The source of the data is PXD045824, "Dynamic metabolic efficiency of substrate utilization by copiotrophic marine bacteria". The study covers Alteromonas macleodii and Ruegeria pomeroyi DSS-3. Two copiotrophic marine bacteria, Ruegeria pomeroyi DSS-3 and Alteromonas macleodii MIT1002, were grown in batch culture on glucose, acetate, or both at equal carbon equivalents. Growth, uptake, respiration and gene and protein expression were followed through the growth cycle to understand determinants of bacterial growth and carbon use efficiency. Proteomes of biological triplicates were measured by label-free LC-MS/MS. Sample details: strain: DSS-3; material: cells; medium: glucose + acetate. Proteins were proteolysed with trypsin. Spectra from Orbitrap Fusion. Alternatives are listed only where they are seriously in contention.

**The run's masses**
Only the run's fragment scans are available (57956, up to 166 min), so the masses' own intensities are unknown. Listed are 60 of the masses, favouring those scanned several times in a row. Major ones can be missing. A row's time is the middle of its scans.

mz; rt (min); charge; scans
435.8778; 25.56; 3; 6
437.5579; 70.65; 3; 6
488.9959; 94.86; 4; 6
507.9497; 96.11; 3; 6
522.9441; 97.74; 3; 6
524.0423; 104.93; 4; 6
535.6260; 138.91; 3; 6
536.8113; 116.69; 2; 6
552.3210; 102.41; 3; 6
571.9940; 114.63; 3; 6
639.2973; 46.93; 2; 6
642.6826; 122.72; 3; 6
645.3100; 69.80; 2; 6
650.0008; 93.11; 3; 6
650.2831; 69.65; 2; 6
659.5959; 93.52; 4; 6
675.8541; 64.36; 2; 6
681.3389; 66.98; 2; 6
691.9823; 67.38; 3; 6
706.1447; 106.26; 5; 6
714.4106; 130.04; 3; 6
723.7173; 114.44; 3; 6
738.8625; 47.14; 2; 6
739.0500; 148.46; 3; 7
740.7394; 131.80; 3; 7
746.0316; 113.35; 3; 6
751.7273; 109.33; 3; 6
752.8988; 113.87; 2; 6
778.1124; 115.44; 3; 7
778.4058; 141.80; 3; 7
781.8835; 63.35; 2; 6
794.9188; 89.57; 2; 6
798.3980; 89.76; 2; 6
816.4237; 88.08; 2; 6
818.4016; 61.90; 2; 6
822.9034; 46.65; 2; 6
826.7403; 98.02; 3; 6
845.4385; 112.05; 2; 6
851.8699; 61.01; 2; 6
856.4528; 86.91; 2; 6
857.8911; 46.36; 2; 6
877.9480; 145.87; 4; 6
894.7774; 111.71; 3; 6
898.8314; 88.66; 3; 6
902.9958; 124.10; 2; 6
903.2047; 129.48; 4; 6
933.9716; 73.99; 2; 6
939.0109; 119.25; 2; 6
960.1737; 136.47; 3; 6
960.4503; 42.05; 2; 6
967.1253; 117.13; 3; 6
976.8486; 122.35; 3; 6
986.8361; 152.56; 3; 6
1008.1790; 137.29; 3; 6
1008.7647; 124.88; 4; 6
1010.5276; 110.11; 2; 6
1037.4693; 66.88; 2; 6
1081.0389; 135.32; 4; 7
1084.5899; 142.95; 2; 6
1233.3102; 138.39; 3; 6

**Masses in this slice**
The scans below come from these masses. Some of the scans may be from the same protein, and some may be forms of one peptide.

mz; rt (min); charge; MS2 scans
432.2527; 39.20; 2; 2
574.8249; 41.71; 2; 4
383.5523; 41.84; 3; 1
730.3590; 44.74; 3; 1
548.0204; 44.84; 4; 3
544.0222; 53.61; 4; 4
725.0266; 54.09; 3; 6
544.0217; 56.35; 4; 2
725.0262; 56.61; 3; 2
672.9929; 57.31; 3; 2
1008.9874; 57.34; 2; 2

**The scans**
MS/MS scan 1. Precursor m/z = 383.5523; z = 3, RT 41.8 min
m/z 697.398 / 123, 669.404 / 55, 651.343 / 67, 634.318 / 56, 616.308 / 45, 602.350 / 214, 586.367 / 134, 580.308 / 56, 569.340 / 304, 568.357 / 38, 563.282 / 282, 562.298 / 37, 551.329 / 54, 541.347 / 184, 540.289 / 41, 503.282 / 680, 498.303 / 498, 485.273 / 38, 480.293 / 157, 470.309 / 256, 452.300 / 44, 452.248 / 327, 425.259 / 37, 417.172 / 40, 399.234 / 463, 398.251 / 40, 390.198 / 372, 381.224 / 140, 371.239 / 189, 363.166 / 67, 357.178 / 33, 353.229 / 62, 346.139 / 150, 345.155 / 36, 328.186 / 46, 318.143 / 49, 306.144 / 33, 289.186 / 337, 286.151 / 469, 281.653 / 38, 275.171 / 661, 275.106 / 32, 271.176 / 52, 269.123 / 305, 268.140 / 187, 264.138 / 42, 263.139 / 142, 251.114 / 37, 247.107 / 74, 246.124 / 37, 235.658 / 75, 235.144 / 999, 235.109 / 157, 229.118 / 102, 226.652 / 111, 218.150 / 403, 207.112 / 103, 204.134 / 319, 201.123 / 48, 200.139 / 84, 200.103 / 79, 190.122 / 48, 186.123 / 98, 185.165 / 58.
Possible peptides:
1. ERLVAQYAAK 0.99
Peak identities:
ion	m/z
y2	218.150
y3	289.186
y4	452.248
y5	580.308
y6	651.343
b2	286.151
b3	399.234
b4	498.303
b5	569.340
b6	697.398
y2-18	200.139
y2-17	201.123
y3-18	271.176
y5-17	563.282
y6-17	634.318
b2-18	268.140
b2-17	269.123
b3-18	381.224
b4-18	480.293
b5-18	551.329
a3	371.239
a4	470.309
a5	541.347
a6	669.404
internal-AQ	200.103
internal-YA-28	207.112
internal-YA	235.109
internal-YAA	306.144
internal-AQY	363.166

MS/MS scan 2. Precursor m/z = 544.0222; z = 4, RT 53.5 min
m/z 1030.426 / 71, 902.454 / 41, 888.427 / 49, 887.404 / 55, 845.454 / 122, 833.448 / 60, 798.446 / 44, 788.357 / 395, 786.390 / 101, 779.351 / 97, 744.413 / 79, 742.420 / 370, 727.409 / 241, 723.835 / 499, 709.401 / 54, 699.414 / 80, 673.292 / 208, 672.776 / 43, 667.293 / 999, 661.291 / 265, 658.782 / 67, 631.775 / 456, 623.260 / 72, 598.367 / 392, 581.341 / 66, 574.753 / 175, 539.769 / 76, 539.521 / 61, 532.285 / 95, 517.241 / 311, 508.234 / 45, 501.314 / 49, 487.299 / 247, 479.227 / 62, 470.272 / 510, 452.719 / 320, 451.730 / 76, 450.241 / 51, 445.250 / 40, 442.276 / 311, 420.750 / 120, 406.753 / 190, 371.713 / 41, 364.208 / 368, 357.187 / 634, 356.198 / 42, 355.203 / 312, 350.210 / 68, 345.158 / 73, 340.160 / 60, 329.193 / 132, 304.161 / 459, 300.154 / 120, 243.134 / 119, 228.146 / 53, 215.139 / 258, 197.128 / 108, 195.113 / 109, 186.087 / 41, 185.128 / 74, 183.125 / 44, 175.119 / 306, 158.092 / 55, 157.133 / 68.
Possible peptides:
1. RAELKEIANDESRPMEER 0.99
Peak identities:
ion	m/z
y1	175.119
y2	304.161
y5	661.291
y7^2	452.719
y8^2	517.241
y8^3	345.158
y9^2	574.753
y10^2	631.775
y11^2	667.293
y12^2	723.835
y13^2	788.357
b2	228.146
b3	357.187
b4	470.272
b5	598.367
b6	727.409
b6^2	364.208
b7^2	420.750
y1-17	158.092
y7-17	887.404
y8-18^2	508.234
y10-17^2	623.260
y11-17^2	658.782
y13-18^2	779.351
b3-17	340.160
b5-17	581.341
b6-18	709.401
b6-18^2	355.203
a3	329.193
a4	442.276
a6	699.414
parent-18^4	539.521
parent-17^4	539.769
internal-IA-28	157.133
internal-IA	185.128
internal-AN	186.087
internal-EL-28	215.139
internal-EL	243.134

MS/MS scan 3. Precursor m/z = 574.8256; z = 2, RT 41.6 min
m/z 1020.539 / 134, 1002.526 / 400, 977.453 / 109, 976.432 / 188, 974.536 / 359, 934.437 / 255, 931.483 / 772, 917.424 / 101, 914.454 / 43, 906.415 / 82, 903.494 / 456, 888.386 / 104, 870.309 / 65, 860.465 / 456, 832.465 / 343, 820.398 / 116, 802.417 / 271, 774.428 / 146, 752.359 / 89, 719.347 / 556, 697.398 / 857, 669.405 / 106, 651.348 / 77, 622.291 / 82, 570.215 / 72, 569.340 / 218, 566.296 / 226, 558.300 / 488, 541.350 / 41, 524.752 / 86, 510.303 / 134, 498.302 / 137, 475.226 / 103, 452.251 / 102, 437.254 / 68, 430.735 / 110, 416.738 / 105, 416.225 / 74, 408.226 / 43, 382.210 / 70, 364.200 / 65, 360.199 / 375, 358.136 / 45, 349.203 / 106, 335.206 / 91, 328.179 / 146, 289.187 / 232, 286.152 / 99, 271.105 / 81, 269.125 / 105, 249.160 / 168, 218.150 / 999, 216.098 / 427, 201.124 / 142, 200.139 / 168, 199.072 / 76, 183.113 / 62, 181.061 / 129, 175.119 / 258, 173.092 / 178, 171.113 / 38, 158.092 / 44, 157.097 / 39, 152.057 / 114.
The same neutral mass as scan 1, in a different charge state and at about the same time. The peaks in common include that scan's b2, b4, b5, b6, y2, y3, y4 and y6.
Possible peptides:
1. ERLVAQYAAK 0.99
Peak identities:
ion	m/z
y2	218.150
y3	289.187
y4	452.251
y6	651.348
y9^2	510.303
b2	286.152
b4	498.302
b5	569.340
b6	697.398
b6^2	349.203
b7	860.465
b7^2	430.735
b9	1002.526
y2-18	200.139
y2-17	201.124
b2-17	269.125
b3-17	382.210
a6	669.405
a7	832.465
a9	974.536
internal-VA	171.113
Probably mixed in: SQNTPFDGQR (2+, m/z 575.27): y1 175.119, b2 216.098, y3 360.199, y4 475.226, y5 622.291, y6 719.347, y7 820.398, y8 934.437

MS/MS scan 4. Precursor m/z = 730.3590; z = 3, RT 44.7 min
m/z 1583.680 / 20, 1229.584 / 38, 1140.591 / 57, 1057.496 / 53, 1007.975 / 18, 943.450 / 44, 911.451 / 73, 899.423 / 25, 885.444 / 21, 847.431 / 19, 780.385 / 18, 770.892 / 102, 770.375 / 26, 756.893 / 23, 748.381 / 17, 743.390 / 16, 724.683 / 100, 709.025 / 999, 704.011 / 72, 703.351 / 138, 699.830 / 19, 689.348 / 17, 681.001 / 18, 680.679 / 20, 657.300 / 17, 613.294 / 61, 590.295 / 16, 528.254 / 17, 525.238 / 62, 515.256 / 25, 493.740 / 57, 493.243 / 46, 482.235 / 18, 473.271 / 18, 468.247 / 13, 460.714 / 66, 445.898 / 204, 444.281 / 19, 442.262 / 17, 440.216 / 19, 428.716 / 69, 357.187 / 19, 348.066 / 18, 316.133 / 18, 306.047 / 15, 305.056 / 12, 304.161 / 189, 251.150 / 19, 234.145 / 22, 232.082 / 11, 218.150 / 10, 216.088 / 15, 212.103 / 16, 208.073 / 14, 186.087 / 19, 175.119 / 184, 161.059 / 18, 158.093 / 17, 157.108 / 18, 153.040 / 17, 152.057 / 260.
Against scan 2, the neutral mass is about 16.00 Da heavier. Recurring here: that scan's b3, y1 and y2. Moved by the same mass, divided by the ion's charge: that scan's y7^2 to 460.714, y8^2 to 525.238.
Possible peptides:
1. RAELKEIANDESRPM(ox)EER 0.90
Peak identities:
ion	m/z
y1	175.119
y2	304.161
y7^2	460.714
y8^2	525.238
b3	357.187
b10	1140.591
b13^2	756.893
b16^2	943.450
b17^2	1007.975
y1-18	157.108
y1-17	158.093
y5-64	613.294
y7-64^2	428.716
b13-17^2	748.381
parent-64^3	709.025
parent-17^3	724.683
internal-AELK	442.262

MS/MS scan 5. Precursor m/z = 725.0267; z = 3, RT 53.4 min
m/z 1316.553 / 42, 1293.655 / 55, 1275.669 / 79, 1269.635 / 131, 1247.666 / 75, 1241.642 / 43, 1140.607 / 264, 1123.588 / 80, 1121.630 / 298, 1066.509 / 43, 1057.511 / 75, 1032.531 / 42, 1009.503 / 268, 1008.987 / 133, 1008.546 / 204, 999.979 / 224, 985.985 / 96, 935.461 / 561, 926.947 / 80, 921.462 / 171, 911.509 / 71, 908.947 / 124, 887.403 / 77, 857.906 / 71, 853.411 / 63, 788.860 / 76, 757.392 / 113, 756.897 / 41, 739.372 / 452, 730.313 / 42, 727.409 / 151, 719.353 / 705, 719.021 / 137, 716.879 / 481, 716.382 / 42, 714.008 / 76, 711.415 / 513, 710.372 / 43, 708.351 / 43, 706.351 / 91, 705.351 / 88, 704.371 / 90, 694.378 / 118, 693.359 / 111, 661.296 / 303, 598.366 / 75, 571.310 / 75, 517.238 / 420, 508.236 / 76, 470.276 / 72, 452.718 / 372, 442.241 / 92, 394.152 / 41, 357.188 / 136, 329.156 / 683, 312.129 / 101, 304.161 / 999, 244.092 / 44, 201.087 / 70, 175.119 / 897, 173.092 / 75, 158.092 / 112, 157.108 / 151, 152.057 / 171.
Same neutral mass as scan 2, at another charge and at about the same time. The peaks in common include that scan's b4, b5, b6, y1, y2, y5, y7^2 and y8^2.
Possible peptides:
1. RAELKEIANDESRPMEER 0.99
Peak identities:
ion	m/z
y1	175.119
y2	304.161
y5	661.296
y7^2	452.718
y8^2	517.238
y15^2	908.947
y17^2	1008.987
b3	357.188
b4	470.276
b5	598.366
b6	727.409
b10	1140.607
b11	1269.635
b13^2	756.897
b16^2	935.461
b17^2	999.979
y1-18	157.108
y1-17	158.092
y7-17	887.403
y8-18^2	508.236
y11-17	1316.553
b9-17	1008.546
b16-17^2	926.947
a11	1241.642
parent-18^3	719.021
parent-17^3	719.353
internal-AE-28	173.092
internal-AE	201.087

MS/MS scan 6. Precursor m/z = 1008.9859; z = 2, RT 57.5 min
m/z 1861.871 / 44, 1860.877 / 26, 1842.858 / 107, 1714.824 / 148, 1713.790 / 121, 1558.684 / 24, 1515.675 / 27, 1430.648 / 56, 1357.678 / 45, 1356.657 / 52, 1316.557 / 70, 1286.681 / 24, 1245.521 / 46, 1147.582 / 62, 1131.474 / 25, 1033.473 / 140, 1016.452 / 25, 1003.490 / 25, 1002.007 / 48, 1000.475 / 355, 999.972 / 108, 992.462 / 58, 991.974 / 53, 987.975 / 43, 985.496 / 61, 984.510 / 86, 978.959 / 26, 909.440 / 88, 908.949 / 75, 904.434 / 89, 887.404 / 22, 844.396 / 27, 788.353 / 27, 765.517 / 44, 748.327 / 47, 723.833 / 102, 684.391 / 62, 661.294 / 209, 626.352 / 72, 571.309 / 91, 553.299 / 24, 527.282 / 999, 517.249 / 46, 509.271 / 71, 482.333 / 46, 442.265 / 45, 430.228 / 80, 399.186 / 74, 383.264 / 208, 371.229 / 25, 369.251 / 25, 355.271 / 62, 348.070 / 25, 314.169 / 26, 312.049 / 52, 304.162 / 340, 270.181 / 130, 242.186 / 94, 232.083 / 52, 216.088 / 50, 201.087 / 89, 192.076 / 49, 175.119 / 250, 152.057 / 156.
Against scan 5, this peptide measures about 156.10 Da lighter. Recurring here: scan 5's y1, y2, y5, y8^2 and y15^2. Moved by the same mass: that scan's b3 to 201.087 (b2 here), b4 to 314.169 (b3 here), b5 to 442.265 (b4 here), b6 to 571.309 (b5 here), b10 to 984.510 (b9 here).
Possible peptides:
1. AELKEIANDESRPMEER 0.99
Peak identities:
ion	m/z
y1	175.119
y2	304.162
y5	661.294
y7	904.434
y8	1033.473
y8^2	517.249
y12^2	723.833
y13^2	788.353
y15^2	908.949
b2	201.087
b3	314.169
b4	442.265
b5	571.309
b6	684.391
b9	984.510
b12	1356.657
b15	1713.790
b16	1842.858
y7-17	887.404
y8-17	1016.452
y9-17	1131.474
y10-17	1245.521
y11-17	1316.557
y13-17	1558.684
b5-18	553.299
parent-18^2	999.972
parent-17^2	1000.475
internal-LK	242.186
internal-ELK	371.229

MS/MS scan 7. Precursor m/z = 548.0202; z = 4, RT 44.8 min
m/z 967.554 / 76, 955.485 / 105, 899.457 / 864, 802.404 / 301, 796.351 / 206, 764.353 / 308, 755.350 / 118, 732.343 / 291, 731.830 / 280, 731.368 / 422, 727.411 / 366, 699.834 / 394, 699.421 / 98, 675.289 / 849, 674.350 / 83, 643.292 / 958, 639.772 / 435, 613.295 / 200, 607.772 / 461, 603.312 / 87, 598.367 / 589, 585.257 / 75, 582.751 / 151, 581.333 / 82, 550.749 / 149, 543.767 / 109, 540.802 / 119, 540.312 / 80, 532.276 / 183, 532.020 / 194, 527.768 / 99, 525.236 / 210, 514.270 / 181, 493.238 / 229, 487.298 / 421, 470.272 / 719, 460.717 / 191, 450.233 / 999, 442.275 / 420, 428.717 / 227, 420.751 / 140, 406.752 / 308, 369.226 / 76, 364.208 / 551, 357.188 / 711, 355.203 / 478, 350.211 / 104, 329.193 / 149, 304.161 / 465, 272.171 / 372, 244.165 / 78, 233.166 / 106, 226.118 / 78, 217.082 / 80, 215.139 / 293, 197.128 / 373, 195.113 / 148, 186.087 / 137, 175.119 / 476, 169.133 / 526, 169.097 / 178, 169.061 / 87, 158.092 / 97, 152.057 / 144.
The same neutral mass as scan 4, at another charge and at about the same time. Shared peaks include scan 4's b3, y1, y2, y7^2 and y8^2.
Possible peptides:
1. RAELKEIANDESRPM(ox)EER 0.99
Peak identities:
ion	m/z
y1	175.119
y2	304.161
y7^2	460.717
y8^2	525.236
y9^2	582.751
y10^2	639.772
y11^2	675.289
y12^2	731.830
y13^2	796.351
b3	357.188
b4	470.272
b5	598.367
b6	727.411
b6^2	364.208
b7^2	420.751
y1-17	158.092
y5-64	613.295
y7-64^2	428.717
y8-64^2	493.238
y9-64^2	550.749
y10-64^2	607.772
y11-64^2	643.292
y12-64^2	699.834
y13-64^2	764.353
b6-18^2	355.203
a3	329.193
a4	442.275
parent-64^4	532.020
parent-17^4	543.767
parent-64^4 13C	532.276

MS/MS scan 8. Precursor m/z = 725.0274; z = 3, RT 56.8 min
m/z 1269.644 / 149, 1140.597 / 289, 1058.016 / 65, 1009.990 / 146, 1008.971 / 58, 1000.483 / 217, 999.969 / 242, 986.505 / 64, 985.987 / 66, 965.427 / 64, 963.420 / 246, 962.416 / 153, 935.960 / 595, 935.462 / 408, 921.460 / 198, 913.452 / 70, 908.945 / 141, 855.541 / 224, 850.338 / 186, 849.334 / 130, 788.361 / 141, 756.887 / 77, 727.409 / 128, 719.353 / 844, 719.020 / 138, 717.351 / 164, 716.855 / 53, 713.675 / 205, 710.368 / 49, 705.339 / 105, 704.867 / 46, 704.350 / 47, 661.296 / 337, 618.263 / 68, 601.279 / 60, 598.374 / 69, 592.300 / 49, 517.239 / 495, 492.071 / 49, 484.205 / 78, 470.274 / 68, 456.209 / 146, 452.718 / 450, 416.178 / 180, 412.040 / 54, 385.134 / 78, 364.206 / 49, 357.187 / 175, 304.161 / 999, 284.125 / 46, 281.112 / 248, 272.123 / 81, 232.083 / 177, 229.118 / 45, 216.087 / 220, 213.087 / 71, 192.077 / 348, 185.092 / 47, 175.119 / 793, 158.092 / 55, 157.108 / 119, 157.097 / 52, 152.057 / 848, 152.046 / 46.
Same neutral mass as scan 2, at another charge, but 3 min later. Shared peaks include scan 2's b6, b6^2, y1, y2, y5, y7^2, y8^2 and y13^2.
Possible peptides:
1. RAELKEIANDESRPMEER 0.99
Peak identities:
ion	m/z
y1	175.119
y2	304.161
y5	661.296
y7^2	452.718
y8^2	517.239
y13^2	788.361
y15^2	908.945
y17^2	1008.971
b3	357.187
b4	470.274
b5	598.374
b6	727.409
b6^2	364.206
b10	1140.597
b11	1269.644
b13^2	756.887
b16^2	935.462
b17^2	999.969
y1-18	157.108
y1-17	158.092
y3-17	416.178
y17-17^2	1000.483
parent-18^3	719.020
parent-17^3	719.353
b16^2 13C	935.960

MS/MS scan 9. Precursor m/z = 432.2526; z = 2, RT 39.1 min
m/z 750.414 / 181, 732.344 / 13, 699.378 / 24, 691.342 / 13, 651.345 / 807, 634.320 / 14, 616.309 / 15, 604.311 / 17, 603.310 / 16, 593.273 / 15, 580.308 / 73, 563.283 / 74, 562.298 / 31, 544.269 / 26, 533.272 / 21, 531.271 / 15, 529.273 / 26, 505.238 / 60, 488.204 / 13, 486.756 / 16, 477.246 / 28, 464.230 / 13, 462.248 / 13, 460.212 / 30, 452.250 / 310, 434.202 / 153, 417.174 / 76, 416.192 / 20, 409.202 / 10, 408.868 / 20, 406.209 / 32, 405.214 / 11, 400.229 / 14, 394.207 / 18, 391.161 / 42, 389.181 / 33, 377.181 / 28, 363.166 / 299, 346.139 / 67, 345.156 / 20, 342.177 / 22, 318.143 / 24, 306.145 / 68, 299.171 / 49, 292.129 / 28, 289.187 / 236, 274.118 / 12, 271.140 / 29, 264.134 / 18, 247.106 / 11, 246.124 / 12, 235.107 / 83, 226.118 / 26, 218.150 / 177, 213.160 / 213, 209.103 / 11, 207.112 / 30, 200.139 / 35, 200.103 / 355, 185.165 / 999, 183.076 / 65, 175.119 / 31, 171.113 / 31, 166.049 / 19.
Compared with scan 1, the neutral mass is about 285.14 Da lighter. The peaks in common include scan 1's y2, y3, y4, y5 and y6. Shifted by that mass: scan 1's b4 to 213.160 (b2 here).
Possible peptides:
1. LVAQYAAK 0.99
Peak identities:
ion	m/z
y2	218.150
y3	289.187
y4	452.250
y5	580.308
y6	651.345
y7	750.414
b2	213.160
y2-18	200.139
y5-17	563.283
y6-17	634.320
b7-18	699.378
a2	185.165
internal-VA	171.113
internal-AQ	200.103
internal-YA-28	207.112
internal-YA	235.107
internal-QY-28	264.134
internal-QY	292.129
internal-VAQ	299.171
internal-YAA	306.145
internal-AQY	363.166
internal-AQYA	434.202

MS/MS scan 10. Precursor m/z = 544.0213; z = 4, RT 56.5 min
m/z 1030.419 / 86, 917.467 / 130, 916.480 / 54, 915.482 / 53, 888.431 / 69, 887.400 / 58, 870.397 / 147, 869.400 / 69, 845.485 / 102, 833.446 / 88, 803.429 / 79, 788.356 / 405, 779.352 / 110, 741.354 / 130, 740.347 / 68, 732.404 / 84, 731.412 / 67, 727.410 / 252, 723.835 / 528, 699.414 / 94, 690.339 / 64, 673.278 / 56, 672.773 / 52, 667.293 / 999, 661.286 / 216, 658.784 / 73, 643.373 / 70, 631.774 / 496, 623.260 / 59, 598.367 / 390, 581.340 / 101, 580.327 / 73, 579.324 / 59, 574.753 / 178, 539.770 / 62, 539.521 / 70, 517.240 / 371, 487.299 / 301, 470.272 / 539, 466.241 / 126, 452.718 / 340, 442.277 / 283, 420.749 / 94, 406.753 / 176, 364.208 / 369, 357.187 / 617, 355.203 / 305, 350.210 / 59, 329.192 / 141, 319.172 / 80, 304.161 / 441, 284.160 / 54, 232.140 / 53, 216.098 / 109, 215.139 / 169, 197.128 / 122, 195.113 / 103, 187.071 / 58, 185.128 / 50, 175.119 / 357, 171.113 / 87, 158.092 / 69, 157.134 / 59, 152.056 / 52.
The same neutral mass as scan 5, in a different charge state, but 3 min later. The peaks in common include scan 5's b3, b4, b5, b6, y1, y2, y7^2 and y8^2.
Possible peptides:
1. RAELKEIANDESRPMEER 0.99
Peak identities:
ion	m/z
y1	175.119
y2	304.161
y7^2	452.718
y8^2	517.240
y9^2	574.753
y10^2	631.774
y11^2	667.293
y12^2	723.835
y13^2	788.356
b3	357.187
b4	470.272
b5	598.367
b6	727.410
b6^2	364.208
b7^2	420.749
y1-17	158.092
y7-17	887.400
y10-17^2	623.260
y11-17^2	658.784
y13-18^2	779.352
b5-17	581.340
b6-18^2	355.203
a3	329.192
a4	442.277
a6	699.414
parent-18^4	539.521
parent-17^4	539.770
internal-IA-28	157.134
internal-IA	185.128

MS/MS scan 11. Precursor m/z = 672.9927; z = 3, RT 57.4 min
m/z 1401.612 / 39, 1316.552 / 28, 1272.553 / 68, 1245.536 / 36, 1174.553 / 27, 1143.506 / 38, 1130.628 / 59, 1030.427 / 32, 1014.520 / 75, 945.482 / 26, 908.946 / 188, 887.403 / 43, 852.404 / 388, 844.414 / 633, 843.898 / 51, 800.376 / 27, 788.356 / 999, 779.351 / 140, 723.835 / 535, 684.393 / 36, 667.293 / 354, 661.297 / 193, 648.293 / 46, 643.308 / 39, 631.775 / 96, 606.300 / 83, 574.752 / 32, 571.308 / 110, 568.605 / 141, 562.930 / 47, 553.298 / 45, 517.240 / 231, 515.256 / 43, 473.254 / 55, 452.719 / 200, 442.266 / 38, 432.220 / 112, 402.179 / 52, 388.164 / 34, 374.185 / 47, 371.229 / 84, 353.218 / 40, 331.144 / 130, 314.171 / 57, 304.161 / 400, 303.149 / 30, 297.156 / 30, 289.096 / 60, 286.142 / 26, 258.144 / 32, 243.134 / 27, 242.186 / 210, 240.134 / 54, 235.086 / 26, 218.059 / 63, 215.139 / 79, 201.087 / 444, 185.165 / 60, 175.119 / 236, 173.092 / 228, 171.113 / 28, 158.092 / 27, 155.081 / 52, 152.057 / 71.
Same neutral mass as scan 6, in a different charge state and at about the same time. Recurring here: scan 6's b6, y1, y2, y5, y8^2, y12^2, y13^2 and y15^2.
Possible peptides:
1. AELKEIANDESRPMEER 0.99
Peak identities:
ion	m/z
y1	175.119
y2	304.161
y5	661.297
y7^2	452.719
y8^2	517.240
y9^2	574.752
y10^2	631.775
y11^2	667.293
y12^2	723.835
y13^2	788.356
y14^2	852.404
y14^3	568.605
y15^2	908.946
y15^3	606.300
b2	201.087
b3	314.171
b4	442.266
b5	571.308
b6	684.393
y1-17	158.092
y6-17	800.376
y7-17	887.403
y11-17	1316.552
y13-18^2	779.351
y14-17^2	843.898
b5-18	553.298
a2	173.092
internal-EL-28	215.139
internal-KE-18	240.134
internal-LK	242.186
internal-EL	243.134
internal-KE	258.144
internal-ELK-18	353.218
internal-ELK	371.229

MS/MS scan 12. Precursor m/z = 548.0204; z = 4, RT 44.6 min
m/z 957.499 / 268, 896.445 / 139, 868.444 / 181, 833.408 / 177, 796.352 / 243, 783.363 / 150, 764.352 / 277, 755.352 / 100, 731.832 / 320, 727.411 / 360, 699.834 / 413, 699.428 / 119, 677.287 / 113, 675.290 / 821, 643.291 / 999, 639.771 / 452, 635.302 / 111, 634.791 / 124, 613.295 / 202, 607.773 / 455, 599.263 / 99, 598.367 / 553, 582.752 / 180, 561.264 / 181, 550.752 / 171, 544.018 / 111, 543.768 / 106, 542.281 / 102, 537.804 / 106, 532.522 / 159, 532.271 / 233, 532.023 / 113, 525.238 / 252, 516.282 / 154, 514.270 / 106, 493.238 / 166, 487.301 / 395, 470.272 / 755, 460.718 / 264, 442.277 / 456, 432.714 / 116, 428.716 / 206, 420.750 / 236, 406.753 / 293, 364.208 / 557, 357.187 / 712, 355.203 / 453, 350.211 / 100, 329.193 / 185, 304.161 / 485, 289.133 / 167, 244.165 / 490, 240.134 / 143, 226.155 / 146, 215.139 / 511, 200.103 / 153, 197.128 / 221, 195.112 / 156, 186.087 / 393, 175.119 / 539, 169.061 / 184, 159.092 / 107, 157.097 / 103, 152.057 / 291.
Same precursor as scan 7 and at about the same time. Recurring here: that scan's y2, y7^2, y8^2, y9^2, y10^2, y11^2, y12^2 and y13^2.
Possible peptides:
1. RAELKEIANDESRPM(ox)EER 0.99
Peak identities:
ion	m/z
y1	175.119
y2	304.161
y5	677.287
y7^2	460.718
y8^2	525.238
y9^2	582.752
y10^2	639.771
y11^2	675.290
y12^2	731.832
y13^2	796.352
b3	357.187
b4	470.272
b5	598.367
b6	727.411
b6^2	364.208
b7^2	420.750
y5-64	613.295
y7-64^2	428.716
y8-64^2	493.238
y9-64^2	550.752
y10-64^2	607.773
y11-64^2	643.291
y12-64^2	699.834
y13-64^2	764.352
b6-18^2	355.203
a3	329.193
a4	442.277
parent-64^4	532.023
parent-17^4	543.768
internal-AN	186.087
parent-64^4 13C	532.271
parent-64^4 13C2	532.522
parent-17^4 13C	544.018

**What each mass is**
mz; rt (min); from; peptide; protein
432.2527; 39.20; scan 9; LVAQYAAK; rpsN
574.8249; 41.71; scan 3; ERLVAQYAAK; rpsN
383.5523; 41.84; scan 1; ERLVAQYAAK; rpsN
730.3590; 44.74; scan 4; RAELKEIANDESRPM(ox)EER; rpsN
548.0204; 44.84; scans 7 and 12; RAELKEIANDESRPM(ox)EER; rpsN
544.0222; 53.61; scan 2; RAELKEIANDESRPMEER; rpsN
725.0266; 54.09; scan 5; RAELKEIANDESRPMEER; rpsN
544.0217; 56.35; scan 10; RAELKEIANDESRPMEER; rpsN
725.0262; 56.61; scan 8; RAELKEIANDESRPMEER; rpsN
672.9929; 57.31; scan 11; AELKEIANDESRPMEER; rpsN
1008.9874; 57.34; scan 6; AELKEIANDESRPMEER; rpsN

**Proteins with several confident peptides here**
- Scans 1, 2, 3, 4, 5, 6, 7, 8, 9, 10, 11 and 12: 4 peptides of Small ribosomal subunit protein uS14 (rpsN, Q5LW45). These scans cover residues 14-41 of its 101 residues.